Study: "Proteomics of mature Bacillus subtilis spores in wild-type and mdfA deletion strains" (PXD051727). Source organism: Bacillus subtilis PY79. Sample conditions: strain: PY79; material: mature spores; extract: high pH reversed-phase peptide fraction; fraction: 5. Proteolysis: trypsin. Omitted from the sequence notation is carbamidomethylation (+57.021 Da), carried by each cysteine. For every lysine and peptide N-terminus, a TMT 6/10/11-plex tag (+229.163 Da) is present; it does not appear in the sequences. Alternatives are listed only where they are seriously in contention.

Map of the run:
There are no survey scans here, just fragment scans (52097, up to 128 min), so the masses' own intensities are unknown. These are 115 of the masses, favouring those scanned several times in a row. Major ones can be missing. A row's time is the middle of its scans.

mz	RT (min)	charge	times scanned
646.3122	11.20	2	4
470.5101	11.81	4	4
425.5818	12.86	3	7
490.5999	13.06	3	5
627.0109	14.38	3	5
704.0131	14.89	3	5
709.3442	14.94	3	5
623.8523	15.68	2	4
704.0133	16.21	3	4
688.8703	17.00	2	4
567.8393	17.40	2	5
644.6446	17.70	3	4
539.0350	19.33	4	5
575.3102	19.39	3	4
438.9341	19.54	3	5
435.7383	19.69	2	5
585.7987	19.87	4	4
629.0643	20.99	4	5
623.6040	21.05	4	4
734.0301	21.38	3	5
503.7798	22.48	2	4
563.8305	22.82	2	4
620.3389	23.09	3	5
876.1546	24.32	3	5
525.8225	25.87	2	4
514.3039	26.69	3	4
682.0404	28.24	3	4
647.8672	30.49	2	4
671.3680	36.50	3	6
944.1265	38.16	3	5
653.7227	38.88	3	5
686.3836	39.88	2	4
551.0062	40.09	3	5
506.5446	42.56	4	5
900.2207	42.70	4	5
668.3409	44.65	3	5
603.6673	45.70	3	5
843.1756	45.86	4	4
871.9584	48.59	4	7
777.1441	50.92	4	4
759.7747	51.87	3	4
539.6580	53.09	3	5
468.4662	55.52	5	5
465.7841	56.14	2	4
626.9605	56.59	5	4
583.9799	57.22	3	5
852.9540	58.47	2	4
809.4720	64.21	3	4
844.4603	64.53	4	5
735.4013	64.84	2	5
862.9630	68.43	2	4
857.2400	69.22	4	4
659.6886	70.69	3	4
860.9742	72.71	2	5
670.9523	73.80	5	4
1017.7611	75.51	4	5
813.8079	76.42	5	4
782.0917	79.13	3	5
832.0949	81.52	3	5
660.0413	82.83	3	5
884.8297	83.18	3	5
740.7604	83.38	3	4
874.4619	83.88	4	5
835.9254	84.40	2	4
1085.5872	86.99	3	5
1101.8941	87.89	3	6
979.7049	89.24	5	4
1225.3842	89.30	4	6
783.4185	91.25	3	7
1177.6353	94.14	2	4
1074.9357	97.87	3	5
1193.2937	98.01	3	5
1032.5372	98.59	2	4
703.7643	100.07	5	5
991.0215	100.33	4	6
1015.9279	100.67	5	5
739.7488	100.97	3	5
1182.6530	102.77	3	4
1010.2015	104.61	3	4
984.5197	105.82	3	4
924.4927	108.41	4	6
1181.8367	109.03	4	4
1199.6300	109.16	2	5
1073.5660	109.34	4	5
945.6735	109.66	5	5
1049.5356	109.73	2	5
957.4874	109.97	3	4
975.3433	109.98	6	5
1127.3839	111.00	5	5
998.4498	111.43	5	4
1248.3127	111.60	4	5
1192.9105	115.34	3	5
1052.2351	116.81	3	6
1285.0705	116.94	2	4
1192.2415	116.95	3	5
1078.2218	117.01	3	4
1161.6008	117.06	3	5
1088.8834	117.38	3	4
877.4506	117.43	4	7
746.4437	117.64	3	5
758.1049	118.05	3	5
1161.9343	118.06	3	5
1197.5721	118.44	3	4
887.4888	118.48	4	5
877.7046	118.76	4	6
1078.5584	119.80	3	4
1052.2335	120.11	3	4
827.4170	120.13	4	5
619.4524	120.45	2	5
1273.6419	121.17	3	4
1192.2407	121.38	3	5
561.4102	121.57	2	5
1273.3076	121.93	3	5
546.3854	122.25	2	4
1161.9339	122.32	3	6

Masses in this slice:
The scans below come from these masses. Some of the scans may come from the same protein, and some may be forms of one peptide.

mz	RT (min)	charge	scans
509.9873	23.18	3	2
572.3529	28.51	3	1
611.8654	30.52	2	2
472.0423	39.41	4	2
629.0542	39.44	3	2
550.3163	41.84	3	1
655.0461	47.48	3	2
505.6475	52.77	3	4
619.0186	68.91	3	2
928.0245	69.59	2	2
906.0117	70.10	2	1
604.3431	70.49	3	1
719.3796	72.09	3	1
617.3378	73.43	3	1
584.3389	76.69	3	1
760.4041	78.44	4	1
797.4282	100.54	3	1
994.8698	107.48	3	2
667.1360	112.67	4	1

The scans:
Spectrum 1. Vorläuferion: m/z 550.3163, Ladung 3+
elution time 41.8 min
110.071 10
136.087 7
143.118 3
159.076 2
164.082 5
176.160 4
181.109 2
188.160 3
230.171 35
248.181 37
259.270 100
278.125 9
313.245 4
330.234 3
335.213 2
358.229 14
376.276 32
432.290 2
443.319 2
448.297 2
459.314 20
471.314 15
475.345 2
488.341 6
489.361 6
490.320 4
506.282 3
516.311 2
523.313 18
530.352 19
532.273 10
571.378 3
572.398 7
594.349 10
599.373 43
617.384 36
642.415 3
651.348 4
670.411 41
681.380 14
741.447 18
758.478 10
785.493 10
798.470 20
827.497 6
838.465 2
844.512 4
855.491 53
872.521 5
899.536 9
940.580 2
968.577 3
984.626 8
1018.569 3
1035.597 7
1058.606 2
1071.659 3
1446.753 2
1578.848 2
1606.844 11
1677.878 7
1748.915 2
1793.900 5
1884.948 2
Fragment ions: 376.28 y1, 523.31 y2, 594.35 y3, 681.38 y4, 358.23 b1, 471.31 b2, 599.37 b3, 670.41 b4, 741.45 b5, 798.47 b6, 855.49 b7, 968.58 b8, 459.31 y2-CH4SO, 506.28 y2-NH3, 530.35 y3-CH4SO, 617.38 y4-CH4SO, 844.51 y7-CH4SO, 838.47 b7-NH3, 330.23 a1, 443.32 a2, 571.38 a3, 642.42 a4, 827.50 a7, 940.58 a8, 230.17 whole tag
Hits: {"QLQAAGGISAM[Oxidation]K": "strong"}
Source protein: Cell division protein FtsZ (ftsZ, P17865)

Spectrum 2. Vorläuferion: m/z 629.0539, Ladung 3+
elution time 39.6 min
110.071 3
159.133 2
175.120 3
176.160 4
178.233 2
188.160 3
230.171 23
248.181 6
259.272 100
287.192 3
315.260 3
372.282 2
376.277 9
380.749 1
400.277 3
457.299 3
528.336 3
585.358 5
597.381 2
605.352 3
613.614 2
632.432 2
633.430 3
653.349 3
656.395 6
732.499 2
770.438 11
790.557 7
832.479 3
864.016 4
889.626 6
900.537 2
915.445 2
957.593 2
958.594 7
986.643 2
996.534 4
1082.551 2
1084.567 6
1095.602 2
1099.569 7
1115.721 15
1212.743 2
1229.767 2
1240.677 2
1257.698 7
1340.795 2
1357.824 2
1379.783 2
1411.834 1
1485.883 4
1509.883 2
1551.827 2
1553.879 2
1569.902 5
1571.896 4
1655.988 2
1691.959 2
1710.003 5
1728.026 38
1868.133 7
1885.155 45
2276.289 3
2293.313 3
Fragment ions: 376.28 y1, 790.56 y3, 889.63 y4, 1115.72 y6, 1229.77 y7, 1357.82 y9, 1485.88 y11, 287.19 b1, 400.28 b2, 457.30 b3, 528.34 b4, 585.36 b5, 656.40 b6, 770.44 b7, 996.53 b9, 1095.60 b10, 1509.88 b12, 1212.74 y7-NH3, 1340.80 y9-NH3, 1411.83 y10-NH3, 372.28 a2, 1885.16 prec, 230.17 whole tag
Hits: {"GLGAGANPEVGKK": "very strong"}
Source protein: Cell division protein FtsZ (ftsZ, P17865)

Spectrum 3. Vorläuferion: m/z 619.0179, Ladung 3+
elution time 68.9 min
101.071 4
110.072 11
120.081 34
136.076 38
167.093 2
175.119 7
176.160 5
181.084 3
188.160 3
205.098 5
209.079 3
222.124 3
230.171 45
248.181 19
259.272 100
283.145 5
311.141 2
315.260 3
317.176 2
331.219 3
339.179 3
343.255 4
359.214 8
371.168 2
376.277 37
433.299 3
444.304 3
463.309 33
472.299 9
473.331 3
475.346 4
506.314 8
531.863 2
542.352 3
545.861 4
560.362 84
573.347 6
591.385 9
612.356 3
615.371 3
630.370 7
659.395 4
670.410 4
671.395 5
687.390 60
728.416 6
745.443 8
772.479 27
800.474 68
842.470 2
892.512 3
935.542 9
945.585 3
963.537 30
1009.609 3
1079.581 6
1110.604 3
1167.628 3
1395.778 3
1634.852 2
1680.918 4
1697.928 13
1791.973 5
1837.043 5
Fragment ions: 376.28 y1, 463.31 y2, 560.36 y3, 745.44 y5, 892.51 y6, 359.21 b1, 472.30 b2, 573.35 b3, 630.37 b4, 687.39 b5, 800.47 b6, 963.54 b7, 1110.60 b8, 1167.63 b9, 542.35 y3-H2O, 670.41 y4-H2O, 671.40 y4-NH3, 728.42 y5-NH3, 612.36 b4-H2O, 331.22 a1, 444.30 a2, 659.40 a5, 772.48 a6, 935.54 a7, 205.10 internal FG, 283.15 internal YF-CO, 311.14 internal YF, 101.07 Q immonium, 120.08 F immonium, 136.08 Y immonium, 230.17 whole tag
Hits: {"ELTGGLYFGQPSK": "very strong"}
Source protein: 3-isopropylmalate dehydrogenase (leuB, P05645)

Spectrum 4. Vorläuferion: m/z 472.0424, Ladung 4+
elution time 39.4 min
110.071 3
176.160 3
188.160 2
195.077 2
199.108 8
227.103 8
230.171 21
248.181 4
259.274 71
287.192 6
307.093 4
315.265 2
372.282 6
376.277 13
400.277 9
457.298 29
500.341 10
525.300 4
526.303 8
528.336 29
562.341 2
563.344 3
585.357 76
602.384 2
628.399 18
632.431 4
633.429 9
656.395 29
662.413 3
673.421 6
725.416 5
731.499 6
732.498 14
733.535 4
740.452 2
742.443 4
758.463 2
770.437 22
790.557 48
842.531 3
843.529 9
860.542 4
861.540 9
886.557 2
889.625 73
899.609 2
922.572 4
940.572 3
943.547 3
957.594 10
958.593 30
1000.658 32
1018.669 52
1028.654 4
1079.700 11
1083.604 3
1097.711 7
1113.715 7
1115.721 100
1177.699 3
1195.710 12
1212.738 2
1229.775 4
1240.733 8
The same neutral mass as scan 2, in a different charge state and at about the same time. The peaks in common include that scan's b5, b6, b7, y1, y3, y4, y6 and y7.
Fragment ions: 376.28 y1, 733.54 y2, 790.56 y3, 889.63 y4, 1018.67 y5, 1115.72 y6, 1229.78 y7, 287.19 b1, 400.28 b2, 457.30 b3, 528.34 b4, 585.36 b5, 656.40 b6, 770.44 b7, 1000.66 y5-H2O, 1097.71 y6-H2O, 1212.74 y7-NH3, 372.28 a2, 500.34 a4, 628.40 a6, 742.44 a7, 199.11 internal PE-CO, 227.10 internal PE, 740.45 internal PEVGK, 230.17 whole tag
Hits: {"GLGAGANPEVGKK": "very strong"}
Source protein: Cell division protein FtsZ (ftsZ, P17865)

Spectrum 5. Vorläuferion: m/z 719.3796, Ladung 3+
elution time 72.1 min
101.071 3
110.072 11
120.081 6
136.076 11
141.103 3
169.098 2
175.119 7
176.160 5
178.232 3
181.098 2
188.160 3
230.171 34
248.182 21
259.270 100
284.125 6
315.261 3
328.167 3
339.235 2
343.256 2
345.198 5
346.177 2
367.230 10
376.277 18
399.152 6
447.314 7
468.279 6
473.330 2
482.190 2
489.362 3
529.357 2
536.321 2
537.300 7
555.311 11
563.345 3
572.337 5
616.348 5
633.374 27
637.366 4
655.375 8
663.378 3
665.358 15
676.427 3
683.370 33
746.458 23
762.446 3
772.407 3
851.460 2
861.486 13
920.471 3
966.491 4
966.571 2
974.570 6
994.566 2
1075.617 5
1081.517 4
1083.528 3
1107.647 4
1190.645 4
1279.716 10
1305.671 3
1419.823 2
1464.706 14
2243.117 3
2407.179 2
Fragment ions: 175.12 y1, 536.32 y4, 633.37 y5, 746.46 y6, 861.49 y7, 974.57 y8, 1075.62 y9, 1190.65 y10, 1305.67 y11, 367.23 b1, 468.28 b2, 555.31 b3, 683.37 b4, 851.46 b6, 966.49 b7, 1081.52 b8, 616.35 y5-NH3, 537.30 b3-H2O, 665.36 b4-H2O, 339.24 a1, 655.38 a4, 284.13 internal PAD, 328.17 internal PTF-H2O, 346.18 internal PTF, 399.15 internal PADD, 101.07 Q immonium, 110.07 H immonium, 120.08 F immonium, 230.17 whole tag
Hits: {"HTSQPADDTLDIPTFLR": "very strong"}
Source protein: Cell division protein FtsZ (ftsZ, P17865)

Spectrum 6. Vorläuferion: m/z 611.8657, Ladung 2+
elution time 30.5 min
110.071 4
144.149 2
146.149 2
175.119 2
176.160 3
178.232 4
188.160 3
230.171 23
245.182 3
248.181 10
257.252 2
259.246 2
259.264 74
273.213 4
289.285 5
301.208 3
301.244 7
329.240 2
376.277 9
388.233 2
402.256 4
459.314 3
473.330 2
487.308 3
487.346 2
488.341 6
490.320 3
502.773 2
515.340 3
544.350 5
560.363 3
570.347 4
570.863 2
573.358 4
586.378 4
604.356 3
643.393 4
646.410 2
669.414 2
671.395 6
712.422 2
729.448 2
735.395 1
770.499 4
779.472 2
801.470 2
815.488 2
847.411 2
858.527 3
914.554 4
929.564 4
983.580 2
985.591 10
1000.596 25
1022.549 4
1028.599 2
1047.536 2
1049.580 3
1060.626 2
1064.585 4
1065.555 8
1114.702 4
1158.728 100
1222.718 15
Fragment ions: 376.28 y1, 490.32 y2, 301.21 b1, 402.26 b2, 515.34 b3, 586.38 b4, 573.36 y3-CH4SO, 858.53 y6-CH4SO, 669.41 b5-CH4SO, 273.21 a1, 487.35 a3, 230.17 whole tag
Hits: {"ATLAM[Oxidation]NK": "moderate"}
Source protein: Magnesium transporter MgtE (mgtE, O34442), if the peptide is right

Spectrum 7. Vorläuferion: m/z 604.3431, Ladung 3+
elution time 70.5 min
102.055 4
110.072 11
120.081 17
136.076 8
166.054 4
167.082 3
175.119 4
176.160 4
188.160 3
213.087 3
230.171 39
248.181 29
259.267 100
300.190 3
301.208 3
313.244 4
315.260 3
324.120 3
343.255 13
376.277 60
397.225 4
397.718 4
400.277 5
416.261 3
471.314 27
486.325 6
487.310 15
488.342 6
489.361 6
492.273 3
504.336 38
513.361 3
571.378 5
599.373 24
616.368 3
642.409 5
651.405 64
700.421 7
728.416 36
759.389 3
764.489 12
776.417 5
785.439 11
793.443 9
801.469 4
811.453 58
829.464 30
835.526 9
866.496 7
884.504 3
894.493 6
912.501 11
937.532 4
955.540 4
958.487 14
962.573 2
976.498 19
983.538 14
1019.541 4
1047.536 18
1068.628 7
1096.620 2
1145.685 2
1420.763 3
Fragment ions: 376.28 y1, 504.34 y2, 651.41 y3, 764.49 y4, 835.53 y5, 343.26 b1, 471.31 b2, 599.37 b3, 728.42 b4, 829.46 b5, 976.50 b6, 1047.54 b7, 486.33 y2-H2O, 487.31 y2-NH3, 811.45 b5-H2O, 912.50 b6-CH4SO, 958.49 b6-H2O, 983.54 b7-CH4SO, 1096.62 b8-CH4SO, 315.26 a1, 571.38 a3, 700.42 a4, 801.47 a5, 1019.54 a7, 102.06 E immonium, 120.08 F immonium, 230.17 whole tag
Hits: {"LQQETM[Oxidation]ALFQK": "very strong"}
Source protein: Membrane protein insertase MisCA (misCA, Q01625)

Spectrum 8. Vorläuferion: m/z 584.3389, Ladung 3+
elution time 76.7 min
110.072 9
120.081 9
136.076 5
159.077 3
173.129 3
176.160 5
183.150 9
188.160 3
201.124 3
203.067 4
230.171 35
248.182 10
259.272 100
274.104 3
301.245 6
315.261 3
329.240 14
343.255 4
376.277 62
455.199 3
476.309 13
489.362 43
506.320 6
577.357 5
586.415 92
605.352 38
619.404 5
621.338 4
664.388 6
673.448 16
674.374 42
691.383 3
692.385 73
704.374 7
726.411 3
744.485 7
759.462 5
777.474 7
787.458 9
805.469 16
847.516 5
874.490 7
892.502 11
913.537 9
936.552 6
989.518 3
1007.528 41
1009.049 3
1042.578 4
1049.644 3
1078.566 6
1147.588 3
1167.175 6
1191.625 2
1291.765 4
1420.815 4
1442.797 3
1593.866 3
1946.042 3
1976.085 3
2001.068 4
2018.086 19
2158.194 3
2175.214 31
Fragment ions: 376.28 y1, 489.36 y2, 586.42 y3, 673.45 y4, 744.49 y5, 329.24 b1, 476.31 b2, 605.35 b3, 692.39 b4, 805.47 b5, 892.50 b6, 1007.53 b7, 1078.57 b8, 674.37 b4-H2O, 787.46 b5-H2O, 874.49 b6-H2O, 989.52 b7-H2O, 1147.59 b9-H2O, 301.25 a1, 577.36 a3, 664.39 a4, 777.47 a5, 159.08 internal AS, 173.13 internal SL-CO, 201.12 internal SL, 203.07 internal SD, 274.10 internal SDA, 120.08 F immonium, 230.17 whole tag
Hits: {"VFESLSDASPLK": "very strong"}
Source protein: 3-isopropylmalate dehydrogenase (leuB, P05645)

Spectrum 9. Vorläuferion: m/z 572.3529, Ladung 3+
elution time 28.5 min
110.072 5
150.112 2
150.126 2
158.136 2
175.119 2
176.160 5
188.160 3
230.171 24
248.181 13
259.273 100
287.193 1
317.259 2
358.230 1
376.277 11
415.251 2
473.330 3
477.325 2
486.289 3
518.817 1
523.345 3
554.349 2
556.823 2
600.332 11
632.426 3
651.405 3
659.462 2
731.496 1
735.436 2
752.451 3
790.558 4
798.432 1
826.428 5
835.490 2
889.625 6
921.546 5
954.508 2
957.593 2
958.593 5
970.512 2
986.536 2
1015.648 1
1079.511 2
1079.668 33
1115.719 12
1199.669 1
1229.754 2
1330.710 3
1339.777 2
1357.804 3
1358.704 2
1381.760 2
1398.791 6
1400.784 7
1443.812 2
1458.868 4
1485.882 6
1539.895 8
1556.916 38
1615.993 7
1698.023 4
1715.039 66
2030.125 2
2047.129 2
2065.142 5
Compared with scan 2, this peptide measures about 170.10 Da lighter. The peaks in common include scan 2's b1, y1, y3, y4, y6 and y7. Shifted by that mass: scan 2's b4 to 358.23 (b2 here), b5 to 415.25 (b3 here), b6 to 486.29 (b4 here), b7 to 600.33 (b5 here), b9 to 826.43 (b7 here).
Fragment ions: 376.28 y1, 790.56 y3, 889.63 y4, 1115.72 y6, 1229.75 y7, 287.19 b1, 358.23 b2, 415.25 b3, 486.29 b4, 600.33 b5, 826.43 b7, 1339.78 b10, 798.43 a7, 1715.04 prec, 230.17 whole tag
Hits: {"GAGANPEVGKK": "strong"}
Source protein: Cell division protein FtsZ (ftsZ, P17865)

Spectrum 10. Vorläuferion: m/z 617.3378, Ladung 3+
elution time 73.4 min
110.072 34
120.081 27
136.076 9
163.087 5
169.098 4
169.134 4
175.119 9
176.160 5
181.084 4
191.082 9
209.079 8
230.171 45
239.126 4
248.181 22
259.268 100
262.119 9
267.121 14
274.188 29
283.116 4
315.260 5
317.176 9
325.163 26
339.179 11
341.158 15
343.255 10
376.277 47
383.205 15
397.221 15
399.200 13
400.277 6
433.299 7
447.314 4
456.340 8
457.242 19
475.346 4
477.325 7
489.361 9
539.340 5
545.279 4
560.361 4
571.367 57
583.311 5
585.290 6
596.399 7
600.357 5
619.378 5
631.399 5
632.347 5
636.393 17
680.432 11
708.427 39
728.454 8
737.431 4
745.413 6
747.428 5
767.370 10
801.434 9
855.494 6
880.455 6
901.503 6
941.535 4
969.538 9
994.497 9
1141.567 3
Fragment ions: 175.12 y1, 274.19 y2, 767.37 y6, 880.46 y7, 994.50 y8, 1141.57 y9, 343.26 b1, 456.34 b2, 571.37 b3, 708.43 b4, 855.49 b5, 969.54 b6, 315.26 a1, 680.43 a4, 110.07 H immonium, 120.08 F immonium, 136.08 Y immonium, 230.17 whole tag
Hits: {"ILDHFNLSQYDVR via the M+1 peak": "strong"}
Source protein: Glutathione hydrolase proenzyme (ggt, P54422)

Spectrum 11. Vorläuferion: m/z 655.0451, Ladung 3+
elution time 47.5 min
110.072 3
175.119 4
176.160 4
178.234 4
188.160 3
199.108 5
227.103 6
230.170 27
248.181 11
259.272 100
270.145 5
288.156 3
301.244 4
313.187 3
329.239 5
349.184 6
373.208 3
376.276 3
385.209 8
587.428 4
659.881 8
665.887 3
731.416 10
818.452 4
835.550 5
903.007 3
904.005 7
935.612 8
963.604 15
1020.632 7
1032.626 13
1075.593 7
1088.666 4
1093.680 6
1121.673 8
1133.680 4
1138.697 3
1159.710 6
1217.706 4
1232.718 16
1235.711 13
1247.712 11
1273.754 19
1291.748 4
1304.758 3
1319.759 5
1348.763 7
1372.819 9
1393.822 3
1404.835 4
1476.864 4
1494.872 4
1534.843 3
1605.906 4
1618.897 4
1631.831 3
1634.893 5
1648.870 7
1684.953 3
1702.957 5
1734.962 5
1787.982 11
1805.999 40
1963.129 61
Fragment ions: 175.12 y1, 349.18 y3, 1232.72 y9, 1634.89 y13, 329.24 b1, 731.42 b5, 1088.67 b6, 1159.71 b7, 1273.75 b8, 1372.82 b9, 1684.95 b12-NH3, 301.24 a1, 1963.13 prec, 230.17 whole tag
Hits: {"VTSVDKANVLESSR": "very strong"}
Source protein: 3-isopropylmalate dehydrogenase (leuB, P05645)

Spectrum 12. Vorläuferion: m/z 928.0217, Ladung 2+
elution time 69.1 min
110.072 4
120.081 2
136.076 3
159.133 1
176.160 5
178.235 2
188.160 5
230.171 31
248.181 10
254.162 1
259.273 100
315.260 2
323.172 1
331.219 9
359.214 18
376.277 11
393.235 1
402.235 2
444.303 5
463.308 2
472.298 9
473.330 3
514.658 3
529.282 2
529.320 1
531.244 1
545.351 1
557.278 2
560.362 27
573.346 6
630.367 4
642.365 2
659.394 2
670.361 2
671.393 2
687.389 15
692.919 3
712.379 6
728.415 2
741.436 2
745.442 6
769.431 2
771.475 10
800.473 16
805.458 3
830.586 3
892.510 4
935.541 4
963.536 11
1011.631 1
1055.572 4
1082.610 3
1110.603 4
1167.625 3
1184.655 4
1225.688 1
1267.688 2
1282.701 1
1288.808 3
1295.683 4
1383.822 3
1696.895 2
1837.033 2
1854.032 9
The same neutral mass as scan 3, in a different charge state and at about the same time. The peaks in common include scan 3's b7, b8, b9, y1, y2, y3, y5 and y6.
Fragment ions: 376.28 y1, 463.31 y2, 560.36 y3, 745.44 y5, 892.51 y6, 1055.57 y7, 1225.69 y9, 1282.70 y10, 359.21 b1, 472.30 b2, 573.35 b3, 630.37 b4, 687.39 b5, 800.47 b6, 963.54 b7, 1110.60 b8, 1167.63 b9, 1295.68 b10, 671.39 y4-NH3, 728.42 y5-NH3, 331.22 a1, 444.30 a2, 545.35 a3, 659.39 a5, 935.54 a7, 1082.61 a8, 1267.69 a10, 120.08 F immonium, 136.08 Y immonium, 230.17 whole tag
Hits: {"ELTGGLYFGQPSK": "very strong"}
Source protein: 3-isopropylmalate dehydrogenase (leuB, P05645)

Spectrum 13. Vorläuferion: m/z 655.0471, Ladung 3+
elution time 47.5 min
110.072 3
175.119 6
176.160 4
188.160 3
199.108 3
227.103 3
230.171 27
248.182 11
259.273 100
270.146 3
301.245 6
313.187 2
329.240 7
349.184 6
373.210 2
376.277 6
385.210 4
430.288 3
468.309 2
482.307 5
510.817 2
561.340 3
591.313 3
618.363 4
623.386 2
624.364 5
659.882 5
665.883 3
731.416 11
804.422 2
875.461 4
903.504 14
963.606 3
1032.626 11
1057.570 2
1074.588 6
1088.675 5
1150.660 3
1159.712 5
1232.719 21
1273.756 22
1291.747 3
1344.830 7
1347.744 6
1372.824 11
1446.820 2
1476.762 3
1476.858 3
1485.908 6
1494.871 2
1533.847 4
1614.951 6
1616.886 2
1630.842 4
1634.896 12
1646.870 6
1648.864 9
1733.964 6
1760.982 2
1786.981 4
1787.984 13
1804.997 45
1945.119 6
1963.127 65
The same precursor as scan 11 and at about the same time. The peaks in common include that scan's b6, b7, b8, b9, y1, y3, y9 and y13.
Fragment ions: 175.12 y1, 349.18 y3, 591.31 y5, 804.42 y7, 875.46 y8, 1232.72 y9, 1347.74 y10, 1446.82 y11, 1533.85 y12, 1634.90 y13, 329.24 b1, 430.29 b2, 731.42 b5, 1088.68 b6, 1159.71 b7, 1273.76 b8, 1372.82 b9, 1485.91 b10, 1614.95 b11, 1616.89 y13-H2O, 301.25 a1, 1344.83 a9, 1963.13 prec, 230.17 whole tag
Hits: {"VTSVDKANVLESSR": "very strong"}
Source protein: 3-isopropylmalate dehydrogenase (leuB, P05645)

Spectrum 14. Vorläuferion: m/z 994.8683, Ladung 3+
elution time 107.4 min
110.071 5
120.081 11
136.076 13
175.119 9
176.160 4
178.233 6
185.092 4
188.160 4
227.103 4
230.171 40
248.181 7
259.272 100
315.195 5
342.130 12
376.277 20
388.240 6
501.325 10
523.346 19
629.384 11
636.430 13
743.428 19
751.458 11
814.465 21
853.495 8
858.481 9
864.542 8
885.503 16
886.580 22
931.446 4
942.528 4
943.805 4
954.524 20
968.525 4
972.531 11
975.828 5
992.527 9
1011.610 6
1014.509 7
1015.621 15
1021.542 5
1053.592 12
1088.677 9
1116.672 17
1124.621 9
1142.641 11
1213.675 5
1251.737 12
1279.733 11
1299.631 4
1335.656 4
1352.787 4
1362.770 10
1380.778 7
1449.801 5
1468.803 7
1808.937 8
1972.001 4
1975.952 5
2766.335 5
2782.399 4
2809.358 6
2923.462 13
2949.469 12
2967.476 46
Fragment ions: 376.28 y1, 523.35 y2, 636.43 y3, 751.46 y4, 864.54 y5, 1011.61 y6, 886.58 b4, 1015.62 b5, 1116.67 b6, 1279.73 b7, 1380.78 b8, 1808.94 b12, 1972.00 b13, 1362.77 b8-H2O, 1449.80 b9-H2O, 1088.68 a6, 1251.74 a7, 1352.79 a8, 342.13 internal PED, 120.08 F immonium, 136.08 Y immonium, 230.17 whole tag
Hits: {"LKADETYTSPEDYFLDIFK": "very strong"}
Source protein: H2HPP isomerase (bacB, P39639)

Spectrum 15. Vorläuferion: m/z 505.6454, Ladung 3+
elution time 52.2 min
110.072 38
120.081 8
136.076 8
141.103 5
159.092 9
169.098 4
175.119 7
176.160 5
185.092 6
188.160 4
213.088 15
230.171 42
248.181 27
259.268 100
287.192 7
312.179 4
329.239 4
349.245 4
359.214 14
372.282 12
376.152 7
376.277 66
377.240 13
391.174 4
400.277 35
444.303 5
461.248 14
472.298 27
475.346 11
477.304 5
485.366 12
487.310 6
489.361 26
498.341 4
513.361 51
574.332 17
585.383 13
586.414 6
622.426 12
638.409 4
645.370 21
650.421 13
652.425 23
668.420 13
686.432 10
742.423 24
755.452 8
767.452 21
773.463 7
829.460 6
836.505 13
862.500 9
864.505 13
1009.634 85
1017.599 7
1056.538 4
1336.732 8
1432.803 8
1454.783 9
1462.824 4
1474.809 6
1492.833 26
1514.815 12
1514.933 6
Fragment ions: 376.28 y1, 489.36 y2, 652.43 y3, 767.45 y4, 864.51 y5, 287.19 b1, 400.28 b2, 513.36 b3, 650.42 b4, 862.50 b6, 372.28 a2, 485.37 a3, 622.43 a4, 376.15 internal PDY, 110.07 H immonium, 136.08 Y immonium, 230.17 whole tag
Hits: {"GLLHPDYIK via the M+1 peak": "very strong"}
Source protein: Glutathione hydrolase proenzyme (ggt, P54422)

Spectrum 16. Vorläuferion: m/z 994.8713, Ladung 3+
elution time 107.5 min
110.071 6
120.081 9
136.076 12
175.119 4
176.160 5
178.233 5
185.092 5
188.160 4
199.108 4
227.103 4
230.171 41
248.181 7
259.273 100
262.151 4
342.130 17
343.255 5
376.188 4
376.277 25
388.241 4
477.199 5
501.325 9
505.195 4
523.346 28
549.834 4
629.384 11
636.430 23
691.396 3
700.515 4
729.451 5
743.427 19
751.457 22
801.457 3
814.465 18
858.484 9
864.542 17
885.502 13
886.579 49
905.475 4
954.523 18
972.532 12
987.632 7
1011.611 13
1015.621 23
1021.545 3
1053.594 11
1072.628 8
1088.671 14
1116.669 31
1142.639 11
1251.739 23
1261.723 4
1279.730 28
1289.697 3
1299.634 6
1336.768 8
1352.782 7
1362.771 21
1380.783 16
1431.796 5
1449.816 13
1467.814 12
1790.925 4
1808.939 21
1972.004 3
Same precursor as scan 14 and at about the same time. Shared peaks include scan 14's b12, b13, y1, y2, y3, y4, y5 and y6.
Fragment ions: 376.28 y1, 523.35 y2, 636.43 y3, 751.46 y4, 864.54 y5, 1011.61 y6, 1289.70 y8, 343.26 b1, 700.52 b2, 886.58 b4, 1015.62 b5, 1116.67 b6, 1279.73 b7, 1380.78 b8, 1467.81 b9, 1808.94 b12, 1972.00 b13, 549.83 b6-H2O++, 1261.72 b7-H2O, 1362.77 b8-H2O, 1449.82 b9-H2O, 1790.93 b12-H2O, 987.63 a5, 1088.67 a6, 1251.74 a7, 1352.78 a8, 185.09 internal SP, 199.11 internal PE-CO, 227.10 internal PE, 342.13 internal PED, 376.19 internal FLD, 505.20 internal PEDY, 120.08 F immonium, 136.08 Y immonium, 230.17 whole tag
Hits: {"LKADETYTSPEDYFLDIFK": "very strong"}
Source protein: H2HPP isomerase (bacB, P39639)

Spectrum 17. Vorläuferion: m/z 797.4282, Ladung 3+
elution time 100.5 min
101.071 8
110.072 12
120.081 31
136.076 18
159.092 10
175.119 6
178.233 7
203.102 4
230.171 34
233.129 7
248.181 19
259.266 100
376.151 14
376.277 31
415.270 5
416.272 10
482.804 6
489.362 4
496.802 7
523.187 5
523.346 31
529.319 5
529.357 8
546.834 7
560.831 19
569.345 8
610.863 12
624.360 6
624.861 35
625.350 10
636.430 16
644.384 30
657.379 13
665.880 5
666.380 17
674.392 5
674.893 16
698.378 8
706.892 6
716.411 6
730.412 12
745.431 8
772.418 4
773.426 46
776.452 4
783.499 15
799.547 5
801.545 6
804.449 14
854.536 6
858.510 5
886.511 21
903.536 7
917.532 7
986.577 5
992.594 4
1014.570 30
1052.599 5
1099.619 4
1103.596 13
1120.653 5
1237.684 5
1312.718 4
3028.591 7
Fragment ions: 376.28 y1, 523.35 y2, 636.43 y3, 783.50 y4, 854.54 y5, 416.27 b2, 529.36 b3, 644.38 b4, 773.43 b5, 886.51 b6, 1014.57 b7, 1052.60 y7-CH4SO, 1312.72 y9-CH4SO, 745.43 a5, 858.51 a6, 986.58 a7, 376.15 internal PYD, 523.19 internal PYDM[Oxidation], 101.07 Q immonium, 120.08 F immonium, 136.08 Y immonium, 230.17 whole tag
Hits: {"SVIDELQPYDM[Oxidation]AFIFK": "very strong"}
Source protein: Magnesium transporter MgtE (mgtE, O34442)

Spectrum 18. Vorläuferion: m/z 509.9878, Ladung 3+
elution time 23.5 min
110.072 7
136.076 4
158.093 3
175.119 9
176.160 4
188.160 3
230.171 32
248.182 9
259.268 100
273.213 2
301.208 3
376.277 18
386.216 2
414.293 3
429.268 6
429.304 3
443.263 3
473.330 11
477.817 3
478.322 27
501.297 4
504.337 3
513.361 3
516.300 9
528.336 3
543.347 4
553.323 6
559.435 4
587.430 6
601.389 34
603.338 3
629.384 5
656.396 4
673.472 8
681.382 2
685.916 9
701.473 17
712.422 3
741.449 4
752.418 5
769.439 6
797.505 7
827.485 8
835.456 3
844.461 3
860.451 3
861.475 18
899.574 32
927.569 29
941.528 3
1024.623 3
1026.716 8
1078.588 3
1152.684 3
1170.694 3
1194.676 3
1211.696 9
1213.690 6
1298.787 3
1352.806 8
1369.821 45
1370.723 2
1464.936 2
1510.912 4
Fragment ions: 376.28 y1, 504.34 y2, 601.39 y3, 827.49 y5, 941.53 y6, 587.43 b1, 701.47 b2, 927.57 b4, 1024.62 b5, 1152.68 b6, 712.42 y4-H2O, 559.44 a1, 673.47 a2, 899.57 a4, 230.17 whole tag
Hits: {"KNPEPQK": "very strong"}
Source protein: Membrane protein insertase MisCA (misCA, Q01625)

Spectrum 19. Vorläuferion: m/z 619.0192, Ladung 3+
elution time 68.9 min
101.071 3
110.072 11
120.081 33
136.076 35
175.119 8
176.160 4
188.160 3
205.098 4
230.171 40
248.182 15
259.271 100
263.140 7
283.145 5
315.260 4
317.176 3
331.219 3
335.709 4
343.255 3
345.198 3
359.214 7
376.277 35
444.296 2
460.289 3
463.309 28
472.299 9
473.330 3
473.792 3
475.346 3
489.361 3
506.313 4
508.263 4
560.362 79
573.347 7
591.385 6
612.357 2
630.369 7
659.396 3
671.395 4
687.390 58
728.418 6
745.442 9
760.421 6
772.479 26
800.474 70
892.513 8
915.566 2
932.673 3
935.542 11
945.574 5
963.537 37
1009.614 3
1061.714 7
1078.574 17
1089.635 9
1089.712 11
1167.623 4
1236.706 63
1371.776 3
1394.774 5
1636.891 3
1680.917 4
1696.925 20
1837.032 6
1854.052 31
Same precursor as scan 3 and at about the same time. The peaks in common include scan 3's b6, b7, b9, y1, y2, y3, y5 and y6.
Fragment ions: 376.28 y1, 463.31 y2, 560.36 y3, 745.44 y5, 892.51 y6, 359.21 b1, 472.30 b2, 573.35 b3, 630.37 b4, 687.39 b5, 800.47 b6, 963.54 b7, 1167.62 b9, 671.40 y4-NH3, 335.71 y4-H2O++, 728.42 y5-NH3, 612.36 b4-H2O, 331.22 a1, 659.40 a5, 772.48 a6, 935.54 a7, 205.10 internal FG, 101.07 Q immonium, 120.08 F immonium, 136.08 Y immonium, 230.17 whole tag
Hits: {"ELTGGLYFGQPSK": "very strong"}
Source protein: 3-isopropylmalate dehydrogenase (leuB, P05645)

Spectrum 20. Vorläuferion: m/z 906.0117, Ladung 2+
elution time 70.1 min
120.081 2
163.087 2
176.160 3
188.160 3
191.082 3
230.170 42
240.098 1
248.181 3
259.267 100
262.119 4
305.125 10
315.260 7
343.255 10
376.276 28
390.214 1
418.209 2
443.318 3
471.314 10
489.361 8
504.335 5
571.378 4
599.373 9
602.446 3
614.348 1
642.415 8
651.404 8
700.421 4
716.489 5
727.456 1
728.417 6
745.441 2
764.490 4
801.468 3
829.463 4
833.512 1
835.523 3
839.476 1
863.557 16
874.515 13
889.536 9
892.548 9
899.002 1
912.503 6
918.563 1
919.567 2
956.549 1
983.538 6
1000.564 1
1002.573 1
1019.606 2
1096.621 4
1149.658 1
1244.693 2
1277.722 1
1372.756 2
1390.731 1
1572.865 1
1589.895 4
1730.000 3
Same neutral mass as scan 7, in a different charge state and at about the same time. The peaks in common include scan 7's b3, b4, b5, y1, y2, y3, y4 and y5.
Fragment ions: 376.28 y1, 504.34 y2, 651.40 y3, 764.49 y4, 835.52 y5, 343.26 b1, 471.31 b2, 599.37 b3, 728.42 b4, 829.46 b5, 918.56 y6-CH4SO, 1019.61 y7-CH4SO, 912.50 b6-CH4SO, 983.54 b7-CH4SO, 1096.62 b8-CH4SO, 315.26 a1, 443.32 a2, 571.38 a3, 700.42 a4, 801.47 a5, 120.08 F immonium, 230.17 whole tag
Hits: {"LQQETM[Oxidation]ALFQK": "very strong"}
Source protein: Membrane protein insertase MisCA (misCA, Q01625)

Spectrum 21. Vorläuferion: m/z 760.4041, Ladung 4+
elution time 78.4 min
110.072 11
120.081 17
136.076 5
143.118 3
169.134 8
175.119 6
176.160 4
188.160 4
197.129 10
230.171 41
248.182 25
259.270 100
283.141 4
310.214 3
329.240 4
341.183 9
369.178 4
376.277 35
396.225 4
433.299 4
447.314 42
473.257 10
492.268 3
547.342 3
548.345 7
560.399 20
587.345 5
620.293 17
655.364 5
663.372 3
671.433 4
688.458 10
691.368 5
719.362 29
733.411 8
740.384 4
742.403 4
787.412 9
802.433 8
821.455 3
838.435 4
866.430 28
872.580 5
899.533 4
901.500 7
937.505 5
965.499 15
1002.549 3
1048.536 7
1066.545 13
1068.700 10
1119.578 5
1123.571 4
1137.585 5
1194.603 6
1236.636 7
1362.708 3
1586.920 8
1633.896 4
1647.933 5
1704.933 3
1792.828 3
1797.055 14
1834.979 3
Fragment ions: 376.28 y1, 447.31 y2, 560.40 y3, 688.46 y4, 872.58 y6, 1068.70 y8, 473.26 b3, 620.29 b4, 719.36 b5, 866.43 b6, 965.50 b7, 1066.55 b8, 1137.59 b9, 1194.60 b10, 671.43 y4-NH3, 655.36 b5-CH4SO, 802.43 b6-CH4SO, 901.50 b7-CH4SO, 1002.55 b8-CH4SO, 1048.54 b8-H2O, 1119.58 b9-H2O, 691.37 a5, 838.44 a6, 937.51 a7, 169.13 internal PV-CO, 197.13 internal PV, 310.21 internal PVI, 120.08 F immonium, 230.17 whole tag
Hits: {"GADM[Oxidation]VFVTAGM[Oxidation]GGGTGTGAAPVIAQIAK": "very strong"}
Source protein: Cell division protein FtsZ (ftsZ, P17865)

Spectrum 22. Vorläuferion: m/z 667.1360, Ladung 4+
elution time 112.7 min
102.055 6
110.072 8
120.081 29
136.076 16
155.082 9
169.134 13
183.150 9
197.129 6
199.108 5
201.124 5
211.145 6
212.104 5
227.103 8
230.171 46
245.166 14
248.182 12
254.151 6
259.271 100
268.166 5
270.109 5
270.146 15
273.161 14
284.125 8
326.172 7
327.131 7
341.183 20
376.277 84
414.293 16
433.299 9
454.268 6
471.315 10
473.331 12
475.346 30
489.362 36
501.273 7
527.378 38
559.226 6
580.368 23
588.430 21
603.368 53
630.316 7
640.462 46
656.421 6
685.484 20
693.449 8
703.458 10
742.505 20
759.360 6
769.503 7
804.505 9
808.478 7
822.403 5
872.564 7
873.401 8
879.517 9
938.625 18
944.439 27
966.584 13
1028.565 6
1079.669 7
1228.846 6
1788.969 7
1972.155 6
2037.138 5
Fragment ions: 376.28 y1, 489.36 y2, 588.43 y3, 703.46 y4, 804.51 y5, 414.29 b2, 527.38 b3, 640.46 b4, 966.58 b8, 1079.67 b9, 268.17 internal LPG, 270.11 internal PGD, 284.13 internal GPE, 326.17 internal PEV, 327.13 internal PGDG, 102.06 E immonium, 230.17 whole tag
Hits: {"IALLPGDGIGPEVLESATDVLK": "strong"}
Source protein: 3-isopropylmalate dehydrogenase (leuB, P05645)

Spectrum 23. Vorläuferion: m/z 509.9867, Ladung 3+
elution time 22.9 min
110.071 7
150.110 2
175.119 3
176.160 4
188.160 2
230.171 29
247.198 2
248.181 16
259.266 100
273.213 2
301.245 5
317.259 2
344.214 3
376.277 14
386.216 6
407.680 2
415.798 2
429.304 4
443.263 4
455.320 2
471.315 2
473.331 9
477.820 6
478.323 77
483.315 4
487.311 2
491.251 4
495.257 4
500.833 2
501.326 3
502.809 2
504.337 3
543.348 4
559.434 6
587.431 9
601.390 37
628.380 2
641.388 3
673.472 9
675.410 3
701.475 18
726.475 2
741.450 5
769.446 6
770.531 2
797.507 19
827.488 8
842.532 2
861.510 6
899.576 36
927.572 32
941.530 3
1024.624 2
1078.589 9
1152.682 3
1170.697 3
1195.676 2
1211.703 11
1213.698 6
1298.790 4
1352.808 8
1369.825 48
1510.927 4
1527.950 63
Same precursor as scan 18. The peaks in common include scan 18's b4, b5, b6, y1, y2, y3, y5 and y6.
Fragment ions: 376.28 y1, 504.34 y2, 601.39 y3, 827.49 y5, 941.53 y6, 587.43 b1, 701.48 b2, 927.57 b4, 1024.62 b5, 1152.68 b6, 487.31 y2-NH3, 559.43 a1, 770.53 a3, 899.58 a4, 1527.95 prec, 230.17 whole tag
Hits: {"KNPEPQK": "very strong"}
Source protein: Membrane protein insertase MisCA (misCA, Q01625)

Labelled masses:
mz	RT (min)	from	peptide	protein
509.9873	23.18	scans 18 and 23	KNPEPQK	misCA
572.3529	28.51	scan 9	GAGANPEVGKK	ftsZ
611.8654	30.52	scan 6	ATLAM[Oxidation]NK (uncertain)	mgtE, if the peptide is right
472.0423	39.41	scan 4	GLGAGANPEVGKK	ftsZ
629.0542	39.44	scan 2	GLGAGANPEVGKK	ftsZ
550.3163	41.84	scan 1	QLQAAGGISAM[Oxidation]K	ftsZ
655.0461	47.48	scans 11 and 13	VTSVDKANVLESSR	leuB
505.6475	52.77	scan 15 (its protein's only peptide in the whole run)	GLLHPDYIK via the M+1 peak	ggt (rests on one peptide)
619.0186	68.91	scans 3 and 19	ELTGGLYFGQPSK	leuB
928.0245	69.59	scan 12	ELTGGLYFGQPSK	leuB
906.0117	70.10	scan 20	LQQETM[Oxidation]ALFQK	misCA
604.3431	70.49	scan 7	LQQETM[Oxidation]ALFQK	misCA
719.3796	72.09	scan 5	HTSQPADDTLDIPTFLR	ftsZ
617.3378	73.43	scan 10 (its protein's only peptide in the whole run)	ILDHFNLSQYDVR via the M+1 peak	ggt (rests on one peptide)
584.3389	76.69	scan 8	VFESLSDASPLK	leuB
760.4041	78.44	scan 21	GADM[Oxidation]VFVTAGM[Oxidation]GGGTGTGAAPVIAQIAK	ftsZ
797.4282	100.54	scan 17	SVIDELQPYDM[Oxidation]AFIFK	mgtE
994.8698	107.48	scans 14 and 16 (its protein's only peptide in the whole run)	LKADETYTSPEDYFLDIFK	bacB (rests on one peptide)
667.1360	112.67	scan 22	IALLPGDGIGPEVLESATDVLK	leuB

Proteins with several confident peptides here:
- Scans 1, 2, 4, 5, 9 and 21: 5 peptides of Cell division protein FtsZ (ftsZ, P17865). These scans cover residues 68-80, 95-122, 144-155 and 360-376 of its 382 residues.
- Scans 3, 8, 11, 12, 13, 19 and 22: 4 peptides of 3-isopropylmalate dehydrogenase (leuB, P05645). These scans cover residues 5-26, 110-121, 135-147 and 187-200 of its 365 residues.
- Scans 7, 18, 20 and 23: 2 peptides of Membrane protein insertase MisCA (misCA, Q01625). These scans cover residues 115-125 and 249-255 of its 261 residues.
- Scans 10 and 15: 2 peptides of Glutathione hydrolase proenzyme (ggt, P54422). These scans cover residues 304-316 and 351-359 of its 587 residues.